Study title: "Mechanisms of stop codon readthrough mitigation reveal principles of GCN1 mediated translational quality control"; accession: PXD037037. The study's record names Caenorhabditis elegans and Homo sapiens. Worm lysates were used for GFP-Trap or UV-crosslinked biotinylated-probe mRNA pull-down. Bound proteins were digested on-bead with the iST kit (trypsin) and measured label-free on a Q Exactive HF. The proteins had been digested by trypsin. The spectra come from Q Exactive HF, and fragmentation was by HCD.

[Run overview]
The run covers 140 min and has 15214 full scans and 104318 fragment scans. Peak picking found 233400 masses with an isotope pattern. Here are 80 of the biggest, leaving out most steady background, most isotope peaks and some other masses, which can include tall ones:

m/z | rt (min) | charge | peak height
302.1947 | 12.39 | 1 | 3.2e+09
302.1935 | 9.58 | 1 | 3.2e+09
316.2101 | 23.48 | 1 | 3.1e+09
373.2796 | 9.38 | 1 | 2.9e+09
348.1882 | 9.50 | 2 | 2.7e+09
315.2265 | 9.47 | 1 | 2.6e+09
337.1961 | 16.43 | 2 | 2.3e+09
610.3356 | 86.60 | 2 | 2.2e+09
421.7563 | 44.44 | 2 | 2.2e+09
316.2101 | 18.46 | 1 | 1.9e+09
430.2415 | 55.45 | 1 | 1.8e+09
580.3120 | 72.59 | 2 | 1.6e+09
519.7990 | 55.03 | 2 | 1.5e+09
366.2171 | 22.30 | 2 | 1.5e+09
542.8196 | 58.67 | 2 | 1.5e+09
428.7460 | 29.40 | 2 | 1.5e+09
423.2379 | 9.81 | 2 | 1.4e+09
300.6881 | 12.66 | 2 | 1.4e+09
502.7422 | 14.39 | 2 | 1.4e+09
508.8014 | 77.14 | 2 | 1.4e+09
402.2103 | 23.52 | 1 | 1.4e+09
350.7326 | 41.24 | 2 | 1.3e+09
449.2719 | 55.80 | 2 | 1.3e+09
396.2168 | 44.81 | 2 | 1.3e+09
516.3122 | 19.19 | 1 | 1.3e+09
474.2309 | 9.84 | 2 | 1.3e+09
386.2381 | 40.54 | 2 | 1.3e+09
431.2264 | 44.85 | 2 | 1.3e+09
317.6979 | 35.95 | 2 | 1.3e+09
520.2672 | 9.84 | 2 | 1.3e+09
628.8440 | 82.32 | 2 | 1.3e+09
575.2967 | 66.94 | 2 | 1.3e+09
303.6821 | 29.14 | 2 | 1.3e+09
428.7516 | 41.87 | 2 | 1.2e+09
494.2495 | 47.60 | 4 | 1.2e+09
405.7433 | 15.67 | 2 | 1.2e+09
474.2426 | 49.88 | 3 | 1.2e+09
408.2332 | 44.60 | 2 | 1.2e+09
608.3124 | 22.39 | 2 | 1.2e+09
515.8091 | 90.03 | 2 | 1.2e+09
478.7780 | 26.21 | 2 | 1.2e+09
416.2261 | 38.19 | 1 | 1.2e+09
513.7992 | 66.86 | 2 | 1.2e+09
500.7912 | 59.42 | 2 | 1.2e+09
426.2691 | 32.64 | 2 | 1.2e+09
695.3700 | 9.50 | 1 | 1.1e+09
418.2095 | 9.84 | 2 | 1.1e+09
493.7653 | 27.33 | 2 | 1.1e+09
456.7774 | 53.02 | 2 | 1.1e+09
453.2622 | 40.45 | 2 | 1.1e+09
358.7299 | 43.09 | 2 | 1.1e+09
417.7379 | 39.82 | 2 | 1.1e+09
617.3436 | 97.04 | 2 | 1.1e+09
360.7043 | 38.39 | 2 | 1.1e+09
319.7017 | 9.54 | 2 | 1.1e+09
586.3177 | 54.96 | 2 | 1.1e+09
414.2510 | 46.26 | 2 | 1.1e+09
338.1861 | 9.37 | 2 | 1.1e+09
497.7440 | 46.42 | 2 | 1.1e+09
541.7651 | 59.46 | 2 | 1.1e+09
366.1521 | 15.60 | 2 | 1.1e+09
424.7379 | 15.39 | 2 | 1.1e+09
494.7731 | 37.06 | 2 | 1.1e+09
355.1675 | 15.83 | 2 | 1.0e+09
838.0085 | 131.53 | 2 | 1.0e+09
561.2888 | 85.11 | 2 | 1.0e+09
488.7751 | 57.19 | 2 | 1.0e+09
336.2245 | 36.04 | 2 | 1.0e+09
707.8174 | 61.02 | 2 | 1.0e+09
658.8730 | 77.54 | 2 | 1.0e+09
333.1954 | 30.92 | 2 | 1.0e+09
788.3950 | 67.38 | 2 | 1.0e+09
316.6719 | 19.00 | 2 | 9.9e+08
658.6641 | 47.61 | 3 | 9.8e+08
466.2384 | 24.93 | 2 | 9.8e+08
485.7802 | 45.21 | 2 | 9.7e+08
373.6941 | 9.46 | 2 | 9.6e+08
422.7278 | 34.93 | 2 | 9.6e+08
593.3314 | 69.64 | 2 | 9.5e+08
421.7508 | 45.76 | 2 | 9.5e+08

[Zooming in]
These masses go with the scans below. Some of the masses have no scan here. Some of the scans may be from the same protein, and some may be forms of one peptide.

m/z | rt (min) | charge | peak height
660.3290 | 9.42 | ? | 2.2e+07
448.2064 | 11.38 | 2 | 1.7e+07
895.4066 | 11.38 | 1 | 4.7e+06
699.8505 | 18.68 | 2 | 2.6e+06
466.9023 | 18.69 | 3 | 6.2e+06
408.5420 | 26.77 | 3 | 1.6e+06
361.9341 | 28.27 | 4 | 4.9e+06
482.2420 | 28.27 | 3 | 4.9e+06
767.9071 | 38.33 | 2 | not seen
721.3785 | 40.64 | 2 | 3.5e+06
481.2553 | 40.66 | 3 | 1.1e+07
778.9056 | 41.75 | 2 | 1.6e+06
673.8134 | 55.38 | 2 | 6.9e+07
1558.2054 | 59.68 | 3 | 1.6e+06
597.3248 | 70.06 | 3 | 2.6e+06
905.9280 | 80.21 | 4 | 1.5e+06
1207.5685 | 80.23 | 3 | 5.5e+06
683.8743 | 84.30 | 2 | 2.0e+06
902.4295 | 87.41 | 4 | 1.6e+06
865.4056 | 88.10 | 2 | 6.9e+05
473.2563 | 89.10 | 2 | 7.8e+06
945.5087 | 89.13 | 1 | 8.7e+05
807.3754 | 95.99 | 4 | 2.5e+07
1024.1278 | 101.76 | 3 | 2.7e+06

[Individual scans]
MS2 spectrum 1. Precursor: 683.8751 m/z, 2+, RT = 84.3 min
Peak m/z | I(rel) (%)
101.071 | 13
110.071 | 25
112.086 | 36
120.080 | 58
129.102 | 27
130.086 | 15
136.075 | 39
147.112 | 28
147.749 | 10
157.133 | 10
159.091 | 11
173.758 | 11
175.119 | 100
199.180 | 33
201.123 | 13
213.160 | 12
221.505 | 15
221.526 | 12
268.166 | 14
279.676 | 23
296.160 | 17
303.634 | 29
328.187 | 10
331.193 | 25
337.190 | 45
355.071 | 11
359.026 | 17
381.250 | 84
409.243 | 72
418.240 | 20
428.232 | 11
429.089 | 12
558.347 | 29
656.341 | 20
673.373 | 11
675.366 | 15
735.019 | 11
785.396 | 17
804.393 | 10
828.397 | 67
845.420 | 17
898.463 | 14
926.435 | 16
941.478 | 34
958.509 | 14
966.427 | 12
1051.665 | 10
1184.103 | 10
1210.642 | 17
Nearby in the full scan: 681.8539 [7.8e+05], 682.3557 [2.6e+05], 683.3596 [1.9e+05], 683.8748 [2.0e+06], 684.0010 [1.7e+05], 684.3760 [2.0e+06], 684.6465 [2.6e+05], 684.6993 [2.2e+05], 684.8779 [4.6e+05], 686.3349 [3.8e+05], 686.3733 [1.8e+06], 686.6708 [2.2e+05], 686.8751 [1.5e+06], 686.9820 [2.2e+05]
Potential peptides: {"[Gln->pyro-Glu]-QLAIIGDDINRR": "99%"}
Fragment ions:
101.071 → Q immonium
112.086 → R-NH3 immonium
175.119 → y1
268.166 → a3
296.160 → b3
381.250 → a4
409.243 → b4
428.232 → y3-NH3
558.347 → y4
656.341 → y5-NH3
673.373 → y5
675.366 → prec-NH3^2
828.397 → y7-NH3
845.420 → y7
941.478 → y8-NH3
958.509 → y8

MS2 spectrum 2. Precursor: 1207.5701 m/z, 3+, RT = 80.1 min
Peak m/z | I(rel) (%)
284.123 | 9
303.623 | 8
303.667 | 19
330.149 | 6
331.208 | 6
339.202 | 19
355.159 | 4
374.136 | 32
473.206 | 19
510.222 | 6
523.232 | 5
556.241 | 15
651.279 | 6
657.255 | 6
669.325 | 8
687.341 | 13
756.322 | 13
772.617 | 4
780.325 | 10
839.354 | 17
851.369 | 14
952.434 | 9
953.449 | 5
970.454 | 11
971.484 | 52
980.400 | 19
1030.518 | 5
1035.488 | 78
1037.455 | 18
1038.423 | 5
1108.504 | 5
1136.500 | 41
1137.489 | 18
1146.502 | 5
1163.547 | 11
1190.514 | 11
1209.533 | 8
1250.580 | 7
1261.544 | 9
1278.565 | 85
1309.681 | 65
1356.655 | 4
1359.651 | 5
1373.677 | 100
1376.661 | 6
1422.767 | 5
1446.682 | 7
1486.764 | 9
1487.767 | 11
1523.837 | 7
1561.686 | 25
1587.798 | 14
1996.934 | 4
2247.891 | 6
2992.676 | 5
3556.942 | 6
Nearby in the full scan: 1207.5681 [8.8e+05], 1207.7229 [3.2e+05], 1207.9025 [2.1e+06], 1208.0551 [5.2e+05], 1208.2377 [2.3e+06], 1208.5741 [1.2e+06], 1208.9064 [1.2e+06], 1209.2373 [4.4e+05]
Potential peptides: {"HQQEQEAEGVAAPADPEM[Oxidation]VTLPLQPSSTM[Oxidation]GQVGR": "90%"}
Fragment ions:
284.123 → int PAD
331.208 → y3
339.202 → int PLQ
355.159 → int APAD
374.136 → int PEM[Oxidation]
473.206 → int PEM[Oxidation]V
510.222 → b9-H2O^2
523.232 → b4
651.279 → b5
657.255 → int PADPEM[Oxidation]
687.341 → y13^2
780.325 → b6
851.369 → b7
971.484 → y10-CH4SO
980.400 → b8
1030.518 → y19^2
1035.488 → y10
1108.504 → a10
1136.500 → b10
1146.502 → y11-NH3
1163.547 → y11
1190.514 → b11-NH3
1250.580 → a12
1261.544 → b12-NH3
1278.565 → b12
1309.681 → y13-CH4SO
1356.655 → y13-NH3
1373.677 → y13
1376.661 → b26-H2O^2
1422.767 → y14-CH4SO
1446.682 → b14
1486.764 → y14
1487.767 → y14 iso1
1561.686 → b15
1587.798 → y15

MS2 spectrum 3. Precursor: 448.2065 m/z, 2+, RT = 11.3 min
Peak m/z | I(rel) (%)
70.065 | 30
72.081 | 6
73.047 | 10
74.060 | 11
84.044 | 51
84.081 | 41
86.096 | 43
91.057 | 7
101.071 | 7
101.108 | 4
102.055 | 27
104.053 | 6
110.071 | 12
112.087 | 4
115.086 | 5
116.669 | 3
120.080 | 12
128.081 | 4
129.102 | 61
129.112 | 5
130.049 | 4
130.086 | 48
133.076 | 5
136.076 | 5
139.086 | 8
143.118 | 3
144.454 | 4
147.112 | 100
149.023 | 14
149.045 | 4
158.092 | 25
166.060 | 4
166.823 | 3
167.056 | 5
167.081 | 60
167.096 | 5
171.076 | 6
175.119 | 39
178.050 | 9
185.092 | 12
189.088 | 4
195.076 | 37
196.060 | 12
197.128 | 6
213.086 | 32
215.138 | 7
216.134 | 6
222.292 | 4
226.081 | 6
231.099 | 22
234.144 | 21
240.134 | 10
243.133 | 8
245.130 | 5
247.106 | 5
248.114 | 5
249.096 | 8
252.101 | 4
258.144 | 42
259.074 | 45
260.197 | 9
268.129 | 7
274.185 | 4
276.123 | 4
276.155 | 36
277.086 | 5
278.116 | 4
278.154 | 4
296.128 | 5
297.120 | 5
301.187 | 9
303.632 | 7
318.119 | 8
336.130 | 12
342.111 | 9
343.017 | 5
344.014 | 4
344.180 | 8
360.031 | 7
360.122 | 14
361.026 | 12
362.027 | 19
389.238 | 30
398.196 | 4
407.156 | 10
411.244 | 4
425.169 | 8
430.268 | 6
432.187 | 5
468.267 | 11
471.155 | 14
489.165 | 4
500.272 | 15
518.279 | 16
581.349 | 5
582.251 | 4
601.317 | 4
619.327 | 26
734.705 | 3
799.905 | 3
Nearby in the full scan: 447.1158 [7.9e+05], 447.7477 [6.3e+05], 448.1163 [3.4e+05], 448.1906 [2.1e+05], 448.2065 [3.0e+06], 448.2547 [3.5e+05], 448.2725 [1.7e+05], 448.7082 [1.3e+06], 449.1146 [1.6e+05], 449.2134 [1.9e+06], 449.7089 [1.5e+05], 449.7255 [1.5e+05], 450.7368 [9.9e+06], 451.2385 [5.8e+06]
Potential peptides: {"EM[Oxidation]TEIEK": "99%"}
Fragment ions:
74.060 → T immonium
84.044 → E-H2O immonium
84.081 → K-NH3 immonium
86.096 → L/I immonium
101.108 → K immonium
102.055 → a1
104.053 → M immonium
129.102 → y1-H2O
130.086 → y1-NH3
147.112 → y1
213.086 → b2-CH4SO
258.144 → y2-H2O
259.074 → b2-H2O
276.155 → y2
277.086 → b2
344.180 → int TEI
360.122 → b3-H2O
389.238 → y3
489.165 → b4-H2O
500.272 → y4-H2O
518.279 → y4
601.317 → y5-H2O
619.327 → y5

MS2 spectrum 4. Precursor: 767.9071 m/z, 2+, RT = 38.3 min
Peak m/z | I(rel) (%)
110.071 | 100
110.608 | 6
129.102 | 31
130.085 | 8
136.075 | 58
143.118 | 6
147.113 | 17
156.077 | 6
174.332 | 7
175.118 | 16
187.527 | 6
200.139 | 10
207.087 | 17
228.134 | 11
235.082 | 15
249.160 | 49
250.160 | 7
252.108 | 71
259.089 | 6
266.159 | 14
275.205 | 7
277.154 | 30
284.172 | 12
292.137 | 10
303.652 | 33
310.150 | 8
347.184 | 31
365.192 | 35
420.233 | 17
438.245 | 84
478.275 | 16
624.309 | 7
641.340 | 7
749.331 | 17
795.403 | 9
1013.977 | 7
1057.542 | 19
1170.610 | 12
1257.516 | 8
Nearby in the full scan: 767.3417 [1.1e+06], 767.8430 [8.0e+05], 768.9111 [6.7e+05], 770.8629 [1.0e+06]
Potential peptides: {"HNIIYVNGSVPGHK": "99%"}
Fragment ions:
110.071 → H immonium
129.102 → y1-H2O
130.085 → y1-NH3
136.075 → Y immonium
147.113 → y1
200.139 → int NI-CO
228.134 → int NI
235.082 → b2-NH3
249.160 → int IY-CO
252.108 → b2
266.159 → y2-H2O
277.154 → int IY
284.172 → y2
292.137 → int PGH
347.184 → b3-H2O
365.192 → b3
420.233 → y4-H2O
438.245 → y4
478.275 → b4
624.309 → b5-NH3
641.340 → b5
795.403 → y8
1057.542 → y10

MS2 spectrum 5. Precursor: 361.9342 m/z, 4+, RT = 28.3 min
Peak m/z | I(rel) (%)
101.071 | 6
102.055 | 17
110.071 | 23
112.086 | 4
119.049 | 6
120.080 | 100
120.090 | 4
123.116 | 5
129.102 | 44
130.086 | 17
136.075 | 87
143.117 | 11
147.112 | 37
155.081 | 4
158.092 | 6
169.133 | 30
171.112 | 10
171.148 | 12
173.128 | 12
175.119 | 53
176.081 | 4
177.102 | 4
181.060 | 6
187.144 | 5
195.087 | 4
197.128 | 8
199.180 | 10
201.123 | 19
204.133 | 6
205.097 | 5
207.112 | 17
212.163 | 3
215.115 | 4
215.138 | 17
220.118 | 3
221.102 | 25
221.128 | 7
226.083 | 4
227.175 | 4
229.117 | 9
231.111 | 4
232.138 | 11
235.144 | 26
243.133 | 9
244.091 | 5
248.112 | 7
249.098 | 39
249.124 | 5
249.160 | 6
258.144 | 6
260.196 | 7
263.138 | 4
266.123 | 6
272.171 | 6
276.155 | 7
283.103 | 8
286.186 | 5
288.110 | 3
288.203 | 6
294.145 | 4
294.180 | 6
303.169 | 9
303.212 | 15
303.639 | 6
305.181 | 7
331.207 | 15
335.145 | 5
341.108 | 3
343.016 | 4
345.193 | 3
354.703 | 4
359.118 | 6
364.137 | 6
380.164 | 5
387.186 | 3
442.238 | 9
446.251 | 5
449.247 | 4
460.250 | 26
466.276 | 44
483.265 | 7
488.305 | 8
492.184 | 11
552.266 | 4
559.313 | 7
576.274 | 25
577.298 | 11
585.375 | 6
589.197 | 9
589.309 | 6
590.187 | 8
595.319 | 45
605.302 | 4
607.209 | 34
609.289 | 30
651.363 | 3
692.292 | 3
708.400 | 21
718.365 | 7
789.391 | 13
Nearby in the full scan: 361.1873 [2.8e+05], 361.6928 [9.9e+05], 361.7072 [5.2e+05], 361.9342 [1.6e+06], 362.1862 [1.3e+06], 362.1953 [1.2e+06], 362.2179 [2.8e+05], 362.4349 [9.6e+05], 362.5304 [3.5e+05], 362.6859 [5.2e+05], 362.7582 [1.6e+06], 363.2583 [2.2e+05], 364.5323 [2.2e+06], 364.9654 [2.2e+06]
Potential peptides: {"QHNEDILEYKR": "99%"}
Fragment ions:
101.071 → a1
102.055 → E immonium
110.071 → H immonium
112.086 → R-NH3 immonium
136.075 → Y immonium
158.092 → y1-NH3
175.119 → y1
248.112 → b2-H2O
249.098 → b2-NH3
266.123 → b2
286.186 → y2-NH3
303.212 → y2
341.108 → int NED-H2O
354.703 → y5^2
359.118 → int NED
380.164 → b3
449.247 → y3-NH3
460.250 → y7-NH3^2
466.276 → y3
492.184 → b4-NH3
577.298 → y4-H2O
595.319 → y4
607.209 → b5-NH3
708.400 → y5

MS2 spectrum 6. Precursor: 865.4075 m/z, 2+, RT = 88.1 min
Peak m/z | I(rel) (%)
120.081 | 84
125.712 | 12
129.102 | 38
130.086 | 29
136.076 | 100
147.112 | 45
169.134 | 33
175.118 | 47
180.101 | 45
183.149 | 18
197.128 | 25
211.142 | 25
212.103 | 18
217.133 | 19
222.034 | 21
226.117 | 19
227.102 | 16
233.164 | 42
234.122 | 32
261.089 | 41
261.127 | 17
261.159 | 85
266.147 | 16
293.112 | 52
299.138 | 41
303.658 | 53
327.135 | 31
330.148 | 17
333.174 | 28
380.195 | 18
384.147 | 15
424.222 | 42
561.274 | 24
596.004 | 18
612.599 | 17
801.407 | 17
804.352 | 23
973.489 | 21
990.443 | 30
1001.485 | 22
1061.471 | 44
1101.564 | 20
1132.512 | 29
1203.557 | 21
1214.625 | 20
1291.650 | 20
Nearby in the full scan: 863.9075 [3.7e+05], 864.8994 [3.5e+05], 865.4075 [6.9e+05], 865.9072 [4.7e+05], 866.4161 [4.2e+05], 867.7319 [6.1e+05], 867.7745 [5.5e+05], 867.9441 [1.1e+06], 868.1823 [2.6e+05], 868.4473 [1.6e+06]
Potential peptides: {"FPGGPAAAAWAGDEAWR": "90%"}
Fragment ions:
120.081 → F immonium
175.118 → y1
212.103 → int PGG
217.133 → a2
226.117 → int GPA
561.274 → y4
804.352 → y7
990.443 → y8
1061.471 → y9
1132.512 → y10
1203.557 → y11

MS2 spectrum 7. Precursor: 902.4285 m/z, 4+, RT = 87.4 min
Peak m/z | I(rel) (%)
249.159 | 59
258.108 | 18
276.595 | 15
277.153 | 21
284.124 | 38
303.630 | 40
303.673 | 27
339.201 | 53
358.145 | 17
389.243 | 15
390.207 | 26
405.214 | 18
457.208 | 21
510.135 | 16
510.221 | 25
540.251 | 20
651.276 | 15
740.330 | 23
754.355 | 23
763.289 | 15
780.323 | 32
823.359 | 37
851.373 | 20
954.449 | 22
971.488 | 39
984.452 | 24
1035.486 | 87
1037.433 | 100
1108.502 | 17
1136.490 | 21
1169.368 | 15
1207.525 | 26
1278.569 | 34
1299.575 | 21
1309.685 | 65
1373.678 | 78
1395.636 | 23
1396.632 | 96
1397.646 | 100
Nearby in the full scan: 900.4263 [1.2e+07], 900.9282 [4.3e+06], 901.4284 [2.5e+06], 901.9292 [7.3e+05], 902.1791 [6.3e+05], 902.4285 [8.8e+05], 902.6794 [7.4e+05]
Potential peptides: {"HQQEQEAEGVAAPADPEMVTLPLQPSSTM[Oxidation]GQVGR with an M+2 precursor": "90%"}
Fragment ions:
258.108 → int AEG
284.124 → int PAD
339.201 → int PLQ
457.208 → int PEMV
510.221 → int PADPE
651.276 → b5
763.289 → b6-NH3
780.323 → b6
851.373 → b7
971.488 → y10-CH4SO
1035.486 → y10
1037.433 → b9
1108.502 → a10
1136.490 → b10
1207.525 → b11
1278.569 → b12
1309.685 → y13-CH4SO
1373.678 → y13

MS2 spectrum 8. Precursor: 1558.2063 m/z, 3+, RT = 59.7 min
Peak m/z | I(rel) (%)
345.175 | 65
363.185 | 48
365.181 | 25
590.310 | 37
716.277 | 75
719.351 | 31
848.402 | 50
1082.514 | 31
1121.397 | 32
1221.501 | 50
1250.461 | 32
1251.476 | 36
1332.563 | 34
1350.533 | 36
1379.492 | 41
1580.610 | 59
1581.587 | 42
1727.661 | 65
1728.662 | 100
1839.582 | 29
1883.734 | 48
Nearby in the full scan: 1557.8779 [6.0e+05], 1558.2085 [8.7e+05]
Potential peptides: {"GREEEDM[Oxidation]EEEEN[Deamidated]DDDDDDDDEEDGVFDDEDEEEENIESK with an M+2 precursor": "70%", "GREEEDM[Oxidation]EEEENDDDDDDDDEEDGVFDDEDEEEENIESK with an M+3 precursor": "20%"}
Fragment ions (best match):
345.175 → y3-H2O
363.185 → y3
590.310 → y5
716.277 → b6
719.351 → y6
848.402 → y7
1121.397 → b9
1221.501 → y10
1350.533 → y11
1379.492 → b11
1580.610 → y13
1727.661 → y14
1728.662 → y14 iso1
1839.582 → b15
1883.734 → y16

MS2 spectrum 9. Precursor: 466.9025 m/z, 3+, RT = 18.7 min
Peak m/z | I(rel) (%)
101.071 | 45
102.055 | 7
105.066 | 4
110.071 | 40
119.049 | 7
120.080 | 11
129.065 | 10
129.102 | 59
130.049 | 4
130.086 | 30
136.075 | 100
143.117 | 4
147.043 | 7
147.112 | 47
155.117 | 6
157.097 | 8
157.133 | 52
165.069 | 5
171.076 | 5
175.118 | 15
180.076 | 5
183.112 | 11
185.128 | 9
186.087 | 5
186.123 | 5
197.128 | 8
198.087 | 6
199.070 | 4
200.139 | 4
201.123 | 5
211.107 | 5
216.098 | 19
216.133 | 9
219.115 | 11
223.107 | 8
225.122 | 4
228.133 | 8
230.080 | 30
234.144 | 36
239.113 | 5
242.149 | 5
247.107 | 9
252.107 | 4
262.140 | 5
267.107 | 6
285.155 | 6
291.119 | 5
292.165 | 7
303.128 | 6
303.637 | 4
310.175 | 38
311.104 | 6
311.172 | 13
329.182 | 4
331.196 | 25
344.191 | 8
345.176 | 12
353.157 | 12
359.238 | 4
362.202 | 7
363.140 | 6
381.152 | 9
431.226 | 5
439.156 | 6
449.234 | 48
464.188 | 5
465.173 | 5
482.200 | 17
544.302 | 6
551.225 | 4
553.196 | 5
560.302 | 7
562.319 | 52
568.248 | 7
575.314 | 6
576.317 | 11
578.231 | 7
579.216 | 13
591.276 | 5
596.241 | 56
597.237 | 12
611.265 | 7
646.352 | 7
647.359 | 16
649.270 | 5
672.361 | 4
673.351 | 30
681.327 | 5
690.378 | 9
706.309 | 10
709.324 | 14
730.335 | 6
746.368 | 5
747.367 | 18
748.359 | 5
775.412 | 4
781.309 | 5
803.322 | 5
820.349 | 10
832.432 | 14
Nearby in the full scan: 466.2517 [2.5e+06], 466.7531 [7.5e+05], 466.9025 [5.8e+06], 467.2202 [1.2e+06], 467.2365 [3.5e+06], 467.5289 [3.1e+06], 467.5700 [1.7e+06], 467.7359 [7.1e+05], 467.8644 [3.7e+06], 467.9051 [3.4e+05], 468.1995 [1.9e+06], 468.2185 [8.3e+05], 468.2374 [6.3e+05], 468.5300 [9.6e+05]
Potential peptides: {"NTHENIQLSQSK": "99%"}
Fragment ions:
101.071 → Q immonium
102.055 → E immonium
110.071 → H immonium
129.102 → y1-H2O
130.086 → y1-NH3
147.112 → y1
198.087 → b2-H2O
199.070 → b2-NH3
216.098 → b2
216.133 → y2-H2O
225.122 → y4^2
234.144 → y2
303.128 → int SQS
311.172 → int QLS-H2O
329.182 → int QLS
344.191 → y3-H2O
345.176 → y3-NH3
353.157 → b3
362.202 → y3
363.140 → int HEN-H2O
381.152 → int HEN
431.226 → y4-H2O
449.234 → y4
464.188 → b4-H2O
465.173 → b4-NH3
482.200 → b4
562.319 → y5
568.248 → a5
578.231 → b5-H2O
579.216 → b5-NH3
596.241 → b5
672.361 → y6-H2O
673.351 → y6-NH3
681.327 → a6
690.378 → y6
709.324 → b6

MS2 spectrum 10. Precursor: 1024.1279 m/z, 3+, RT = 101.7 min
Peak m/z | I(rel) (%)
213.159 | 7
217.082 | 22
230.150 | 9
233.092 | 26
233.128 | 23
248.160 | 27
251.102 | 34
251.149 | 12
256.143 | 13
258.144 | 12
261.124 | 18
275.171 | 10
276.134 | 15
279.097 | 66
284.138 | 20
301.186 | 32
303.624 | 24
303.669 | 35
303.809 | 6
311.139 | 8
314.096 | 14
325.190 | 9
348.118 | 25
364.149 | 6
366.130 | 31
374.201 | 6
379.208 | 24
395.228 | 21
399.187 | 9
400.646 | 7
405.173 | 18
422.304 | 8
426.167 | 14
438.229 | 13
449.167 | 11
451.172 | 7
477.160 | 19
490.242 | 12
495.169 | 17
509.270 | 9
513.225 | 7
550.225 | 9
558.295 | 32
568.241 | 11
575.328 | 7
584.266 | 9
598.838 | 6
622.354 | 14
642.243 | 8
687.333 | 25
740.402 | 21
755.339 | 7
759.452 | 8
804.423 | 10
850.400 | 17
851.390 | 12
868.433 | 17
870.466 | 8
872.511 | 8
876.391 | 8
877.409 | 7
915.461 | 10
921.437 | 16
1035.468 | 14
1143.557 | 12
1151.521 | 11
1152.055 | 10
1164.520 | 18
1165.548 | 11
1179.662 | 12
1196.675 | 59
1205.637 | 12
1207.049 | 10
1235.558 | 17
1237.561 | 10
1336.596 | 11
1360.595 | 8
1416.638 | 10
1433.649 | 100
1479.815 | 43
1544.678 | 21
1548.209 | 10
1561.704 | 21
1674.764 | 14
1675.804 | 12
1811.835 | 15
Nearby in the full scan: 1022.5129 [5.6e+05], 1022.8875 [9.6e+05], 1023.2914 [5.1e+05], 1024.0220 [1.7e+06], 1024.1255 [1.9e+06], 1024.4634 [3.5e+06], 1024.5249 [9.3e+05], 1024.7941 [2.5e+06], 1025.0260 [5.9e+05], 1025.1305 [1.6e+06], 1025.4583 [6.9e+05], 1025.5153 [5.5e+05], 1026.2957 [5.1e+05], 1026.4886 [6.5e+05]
Potential peptides: {"YDSEFQTM[Oxidation]LQHLQPTAENAYEYFTK": "99%"}
Fragment ions:
217.082 → int SE
230.150 → y2-H2O
248.160 → y2
251.102 → a2
251.149 → int HL
261.124 → int M[Oxidation]L
276.134 → int FQ
279.097 → b2
311.139 → int YF
348.118 → b3-H2O
364.149 → int SEF
366.130 → b3
379.208 → int LQH
395.228 → y3
399.187 → int PTAE
405.173 → int EFQ
477.160 → b4-H2O
495.169 → b4
558.295 → y4
584.266 → int PTAENA
642.243 → b5
687.333 → y5
755.339 → b12^2
850.400 → y6
921.437 → y7
1035.468 → y8
1164.520 → y9
1235.558 → y10
1336.596 → y11
1416.638 → y12-NH3
1433.649 → y12
1544.678 → y13-NH3
1561.704 → y13
1811.835 → y15

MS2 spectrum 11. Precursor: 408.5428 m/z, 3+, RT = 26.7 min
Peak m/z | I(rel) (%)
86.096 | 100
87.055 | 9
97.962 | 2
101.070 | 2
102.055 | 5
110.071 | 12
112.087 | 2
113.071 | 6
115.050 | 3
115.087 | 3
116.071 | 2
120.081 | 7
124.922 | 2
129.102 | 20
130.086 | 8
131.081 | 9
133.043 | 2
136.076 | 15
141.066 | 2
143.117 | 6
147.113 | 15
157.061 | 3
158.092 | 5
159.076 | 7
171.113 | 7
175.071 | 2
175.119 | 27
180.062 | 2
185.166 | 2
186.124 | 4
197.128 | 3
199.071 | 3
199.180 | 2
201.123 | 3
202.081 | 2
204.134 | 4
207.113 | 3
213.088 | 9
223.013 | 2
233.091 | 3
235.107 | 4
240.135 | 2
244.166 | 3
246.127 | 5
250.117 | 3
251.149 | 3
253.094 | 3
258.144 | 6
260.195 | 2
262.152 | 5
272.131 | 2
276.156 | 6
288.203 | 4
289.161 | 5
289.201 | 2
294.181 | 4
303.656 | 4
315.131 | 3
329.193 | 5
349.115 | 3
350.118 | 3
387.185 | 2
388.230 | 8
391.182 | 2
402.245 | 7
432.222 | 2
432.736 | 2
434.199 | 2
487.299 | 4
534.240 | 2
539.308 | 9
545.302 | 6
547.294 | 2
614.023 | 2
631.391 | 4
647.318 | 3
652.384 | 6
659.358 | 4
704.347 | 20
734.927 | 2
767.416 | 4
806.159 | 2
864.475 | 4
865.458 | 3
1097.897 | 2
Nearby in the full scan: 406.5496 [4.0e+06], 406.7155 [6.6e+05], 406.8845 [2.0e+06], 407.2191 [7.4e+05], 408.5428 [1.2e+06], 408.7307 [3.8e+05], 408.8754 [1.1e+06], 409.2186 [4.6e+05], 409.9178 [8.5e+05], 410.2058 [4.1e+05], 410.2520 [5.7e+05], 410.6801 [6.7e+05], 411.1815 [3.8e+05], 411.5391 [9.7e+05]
Potential peptides: {"ASSNPDLHLNR": "99%"}
Fragment ions:
86.096 → L/I immonium
87.055 → N immonium
110.071 → H immonium
112.087 → R-NH3 immonium
131.081 → a2
141.066 → b2-H2O
158.092 → y1-NH3
159.076 → b2
175.119 → y1
272.131 → y2-NH3
289.161 → y2
402.245 → y3
432.736 → y7^2
539.308 → y4
652.384 → y5
767.416 → y6
864.475 → y7

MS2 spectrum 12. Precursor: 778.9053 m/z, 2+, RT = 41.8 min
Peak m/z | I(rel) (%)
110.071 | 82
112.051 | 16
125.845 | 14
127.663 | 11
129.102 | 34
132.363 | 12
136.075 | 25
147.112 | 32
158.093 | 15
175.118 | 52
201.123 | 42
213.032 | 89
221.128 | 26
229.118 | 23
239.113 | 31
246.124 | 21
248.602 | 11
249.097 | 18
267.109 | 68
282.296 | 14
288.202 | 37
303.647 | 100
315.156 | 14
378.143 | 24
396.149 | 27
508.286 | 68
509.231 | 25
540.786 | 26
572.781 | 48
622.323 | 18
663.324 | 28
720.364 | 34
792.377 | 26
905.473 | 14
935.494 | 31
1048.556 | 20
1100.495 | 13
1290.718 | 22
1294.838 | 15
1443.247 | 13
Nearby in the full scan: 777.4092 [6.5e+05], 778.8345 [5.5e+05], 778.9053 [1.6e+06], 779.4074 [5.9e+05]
Potential peptides: {"HEELLSKPN[Deamidated]GIYR": "99%"}
Fragment ions:
110.071 → H immonium
136.075 → Y immonium
158.093 → y1-NH3
175.118 → y1
201.123 → int LS
239.113 → a2
249.097 → b2-H2O
267.109 → b2
378.143 → b3-H2O
396.149 → b3
508.286 → y4
509.231 → b4
622.323 → b5
720.364 → y6
935.494 → y8
1290.718 → y11

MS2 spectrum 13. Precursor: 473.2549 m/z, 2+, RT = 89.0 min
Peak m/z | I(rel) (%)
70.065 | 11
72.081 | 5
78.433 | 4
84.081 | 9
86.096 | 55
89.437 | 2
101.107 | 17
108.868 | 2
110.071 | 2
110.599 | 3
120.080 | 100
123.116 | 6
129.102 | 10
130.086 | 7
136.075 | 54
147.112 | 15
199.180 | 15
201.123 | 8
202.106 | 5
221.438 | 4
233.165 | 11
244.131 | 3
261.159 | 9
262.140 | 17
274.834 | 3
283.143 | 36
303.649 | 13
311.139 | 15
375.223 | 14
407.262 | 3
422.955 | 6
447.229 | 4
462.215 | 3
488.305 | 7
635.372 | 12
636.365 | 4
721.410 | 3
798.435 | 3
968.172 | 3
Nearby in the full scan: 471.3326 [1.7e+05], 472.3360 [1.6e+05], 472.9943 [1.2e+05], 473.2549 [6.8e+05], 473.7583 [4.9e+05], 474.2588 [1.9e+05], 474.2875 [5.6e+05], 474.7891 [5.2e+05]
Potential peptides: {"FYFLLDK": "99%"}
Fragment ions:
84.081 → K-NH3 immonium
86.096 → L/I immonium
101.107 → K immonium
120.080 → F immonium
129.102 → y1-H2O
130.086 → y1-NH3
136.075 → Y immonium
147.112 → y1
233.165 → int FL-CO
244.131 → y2-H2O
261.159 → int FL
262.140 → y2
283.143 → a2
311.139 → b2
375.223 → y3
488.305 → y4
635.372 → y5
798.435 → y6

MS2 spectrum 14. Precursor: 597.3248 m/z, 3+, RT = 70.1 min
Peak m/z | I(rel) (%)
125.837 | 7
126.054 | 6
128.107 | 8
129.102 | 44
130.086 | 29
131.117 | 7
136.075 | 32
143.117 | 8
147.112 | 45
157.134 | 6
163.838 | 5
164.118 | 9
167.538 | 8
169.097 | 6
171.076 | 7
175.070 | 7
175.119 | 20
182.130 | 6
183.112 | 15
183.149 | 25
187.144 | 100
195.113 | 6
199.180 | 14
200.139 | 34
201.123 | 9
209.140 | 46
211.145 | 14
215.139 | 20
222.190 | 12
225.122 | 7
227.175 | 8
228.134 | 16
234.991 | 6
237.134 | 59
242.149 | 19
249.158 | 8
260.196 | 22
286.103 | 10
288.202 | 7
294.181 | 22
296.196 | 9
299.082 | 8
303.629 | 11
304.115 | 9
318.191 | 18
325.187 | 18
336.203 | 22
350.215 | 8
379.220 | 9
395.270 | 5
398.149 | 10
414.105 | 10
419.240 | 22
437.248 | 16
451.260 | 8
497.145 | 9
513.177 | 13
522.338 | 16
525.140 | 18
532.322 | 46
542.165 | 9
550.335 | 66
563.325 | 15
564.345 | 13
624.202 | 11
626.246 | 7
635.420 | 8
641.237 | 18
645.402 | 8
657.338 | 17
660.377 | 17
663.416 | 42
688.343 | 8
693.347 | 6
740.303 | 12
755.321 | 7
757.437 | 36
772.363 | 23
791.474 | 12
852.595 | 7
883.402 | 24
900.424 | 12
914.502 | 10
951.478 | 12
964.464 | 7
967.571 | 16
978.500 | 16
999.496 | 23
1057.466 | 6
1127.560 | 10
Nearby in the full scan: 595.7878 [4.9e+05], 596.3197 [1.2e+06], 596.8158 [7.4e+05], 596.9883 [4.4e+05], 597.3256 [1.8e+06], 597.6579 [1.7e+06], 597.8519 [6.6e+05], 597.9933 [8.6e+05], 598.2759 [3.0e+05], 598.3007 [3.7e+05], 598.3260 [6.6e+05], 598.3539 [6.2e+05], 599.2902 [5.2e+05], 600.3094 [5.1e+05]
Potential peptides: unidentified

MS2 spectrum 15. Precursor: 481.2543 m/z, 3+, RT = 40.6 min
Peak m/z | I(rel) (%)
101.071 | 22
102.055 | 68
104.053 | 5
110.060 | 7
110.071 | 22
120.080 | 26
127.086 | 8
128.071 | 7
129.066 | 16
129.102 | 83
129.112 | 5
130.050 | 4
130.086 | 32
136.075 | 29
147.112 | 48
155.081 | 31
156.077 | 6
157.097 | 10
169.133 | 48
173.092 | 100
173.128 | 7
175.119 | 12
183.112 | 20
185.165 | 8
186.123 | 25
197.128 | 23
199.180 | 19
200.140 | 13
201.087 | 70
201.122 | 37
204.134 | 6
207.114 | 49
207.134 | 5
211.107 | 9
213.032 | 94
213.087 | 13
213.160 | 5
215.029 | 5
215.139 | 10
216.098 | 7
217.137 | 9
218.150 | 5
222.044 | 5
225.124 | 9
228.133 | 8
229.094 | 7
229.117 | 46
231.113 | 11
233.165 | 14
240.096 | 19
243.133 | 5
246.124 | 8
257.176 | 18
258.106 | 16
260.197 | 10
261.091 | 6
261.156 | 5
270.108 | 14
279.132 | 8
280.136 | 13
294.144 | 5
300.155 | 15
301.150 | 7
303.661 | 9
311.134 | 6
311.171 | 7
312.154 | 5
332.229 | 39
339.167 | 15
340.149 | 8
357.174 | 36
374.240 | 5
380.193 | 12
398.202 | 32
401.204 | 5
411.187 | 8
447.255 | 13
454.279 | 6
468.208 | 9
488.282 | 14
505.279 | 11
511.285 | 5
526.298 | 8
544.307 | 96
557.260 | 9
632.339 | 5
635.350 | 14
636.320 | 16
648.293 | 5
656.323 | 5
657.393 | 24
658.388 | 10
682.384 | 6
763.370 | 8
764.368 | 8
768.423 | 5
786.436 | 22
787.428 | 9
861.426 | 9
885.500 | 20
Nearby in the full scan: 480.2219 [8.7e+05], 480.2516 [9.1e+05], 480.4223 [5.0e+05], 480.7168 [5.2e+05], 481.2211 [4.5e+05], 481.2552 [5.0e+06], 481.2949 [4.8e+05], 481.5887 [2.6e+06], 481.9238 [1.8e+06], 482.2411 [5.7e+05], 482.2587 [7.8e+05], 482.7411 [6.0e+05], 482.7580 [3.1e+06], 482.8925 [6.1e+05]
Potential peptides: {"AEVEQVELPDGKK": "99%"}
Fragment ions:
101.071 → Q immonium
102.055 → E immonium
129.102 → y1-H2O
130.086 → y1-NH3
147.112 → y1
173.092 → a2
201.087 → b2
270.108 → int PDG
300.155 → b3
301.150 → int DGK
332.229 → y3
339.167 → int VEQ-H2O
357.174 → int VEQ
398.202 → int PDGK
411.187 → b4-H2O
447.255 → y4
526.298 → y5-H2O
544.307 → y5
557.260 → b5
656.323 → b6
657.393 → y6
768.423 → y7-H2O
786.436 → y7
885.500 → y8

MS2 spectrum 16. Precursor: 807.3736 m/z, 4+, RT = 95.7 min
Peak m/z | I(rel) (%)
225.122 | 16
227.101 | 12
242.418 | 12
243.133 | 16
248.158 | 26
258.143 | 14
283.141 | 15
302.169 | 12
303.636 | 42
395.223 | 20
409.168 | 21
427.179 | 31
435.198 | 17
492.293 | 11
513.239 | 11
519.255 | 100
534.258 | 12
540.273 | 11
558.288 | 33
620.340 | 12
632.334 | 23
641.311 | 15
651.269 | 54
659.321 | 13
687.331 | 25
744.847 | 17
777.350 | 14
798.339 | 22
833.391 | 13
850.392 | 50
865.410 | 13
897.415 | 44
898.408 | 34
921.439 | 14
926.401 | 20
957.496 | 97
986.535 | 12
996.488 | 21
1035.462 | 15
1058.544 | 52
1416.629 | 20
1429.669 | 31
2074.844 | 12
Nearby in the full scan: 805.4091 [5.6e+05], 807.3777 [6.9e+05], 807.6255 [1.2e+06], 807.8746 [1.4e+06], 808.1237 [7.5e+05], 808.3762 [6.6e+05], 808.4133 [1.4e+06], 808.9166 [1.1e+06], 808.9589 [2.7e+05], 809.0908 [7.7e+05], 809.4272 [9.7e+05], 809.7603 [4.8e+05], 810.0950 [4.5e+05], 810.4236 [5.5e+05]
Compared with scan 10, the neutral mass is about 156.10 Da heavier. Recurring here: scan 10's y2, y3, y4, y5, y6, y7 and y8. Shifted by that mass, divided by the ion's charge: that scan's b2 to 435.198 (b3 here), b4 to 651.269 (b5 here), b5 to 798.339 (b6 here), b12^2 to 833.391 (b13^2 here).
Potential peptides: {"RYDSEFQTM[Oxidation]LQHLQPTAENAYEYFTK": "99%"}
Fragment ions:
248.158 → y2
395.223 → y3
435.198 → b3
492.293 → int LQHL
540.273 → y4-H2O
558.288 → y4
651.269 → b5
687.331 → y5
798.339 → b6
833.391 → b13^2
850.392 → y6
897.415 → b14^2
921.439 → y7
926.401 → b7
1035.462 → y8
1416.629 → b23^2

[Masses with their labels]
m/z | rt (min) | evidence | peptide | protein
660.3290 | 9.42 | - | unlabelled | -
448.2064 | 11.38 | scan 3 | EM[Oxidation]TEIEK | ABCB10
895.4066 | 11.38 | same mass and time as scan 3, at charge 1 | EM[Oxidation]TEIEK | ABCB10
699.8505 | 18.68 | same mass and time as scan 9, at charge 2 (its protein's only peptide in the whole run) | NTHENIQLSQSK | MBOAT2 (rests on one peptide)
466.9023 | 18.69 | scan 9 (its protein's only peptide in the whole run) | NTHENIQLSQSK | MBOAT2 (rests on one peptide)
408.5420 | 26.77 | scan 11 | ASSNPDLHLNR | TTC5
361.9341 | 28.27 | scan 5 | QHNEDILEYKR | NDUFC1
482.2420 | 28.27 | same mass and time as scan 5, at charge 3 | QHNEDILEYKR | NDUFC1
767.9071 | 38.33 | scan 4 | HNIIYVNGSVPGHK | MRPL3
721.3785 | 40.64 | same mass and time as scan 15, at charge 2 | AEVEQVELPDGKK | RBM28
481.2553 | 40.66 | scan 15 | AEVEQVELPDGKK | RBM28
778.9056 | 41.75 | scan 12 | HEELLSKPN[Deamidated]GIYR | ABCB10
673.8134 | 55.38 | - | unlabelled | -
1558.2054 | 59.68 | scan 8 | GREEEDM[Oxidation]EEEEN[Deamidated]DDDDDDDDEEDGVFDDEDEEEENIESK with an M+2 precursor (uncertain) | RBM28
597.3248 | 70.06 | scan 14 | unlabelled | -
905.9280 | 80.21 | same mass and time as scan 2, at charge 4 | HQQEQEAEGVAAPADPEM[Oxidation]VTLPLQPSSTM[Oxidation]GQVGR | BAK1
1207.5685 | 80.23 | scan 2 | HQQEQEAEGVAAPADPEM[Oxidation]VTLPLQPSSTM[Oxidation]GQVGR | BAK1
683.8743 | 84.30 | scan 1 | [Gln->pyro-Glu]-QLAIIGDDINRR | BAK1
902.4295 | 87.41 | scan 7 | HQQEQEAEGVAAPADPEMVTLPLQPSSTM[Oxidation]GQVGR with an M+2 precursor | BAK1
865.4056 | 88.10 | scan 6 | FPGGPAAAAWAGDEAWR | ABCB10
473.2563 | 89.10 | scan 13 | FYFLLDK | TMEM223
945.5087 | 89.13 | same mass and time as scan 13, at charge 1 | FYFLLDK | TMEM223
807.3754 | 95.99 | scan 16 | RYDSEFQTM[Oxidation]LQHLQPTAENAYEYFTK | BAK1
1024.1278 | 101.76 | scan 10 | YDSEFQTM[Oxidation]LQHLQPTAENAYEYFTK | BAK1

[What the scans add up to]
- Scans 1, 2, 7, 10 and 16: 4 peptides of Bcl-2 homologous antagonist/killer (BAK1, Q16611, Homo sapiens). These scans cover residues 43-113 of its 211 residues.
- Scans 3, 6 and 12: 3 peptides of ATP-binding cassette sub-family B member 10, mitochondrial (ABCB10, Q9NRK6, Homo sapiens). These scans cover residues 118-134, 370-376 and 715-727 of its 738 residues.
- Scans 8 and 15: 2 peptides of RNA-binding protein 28 (RBM28, Q9NW13, Homo sapiens). These scans cover residues 222-260 and 654-666 of its 759 residues.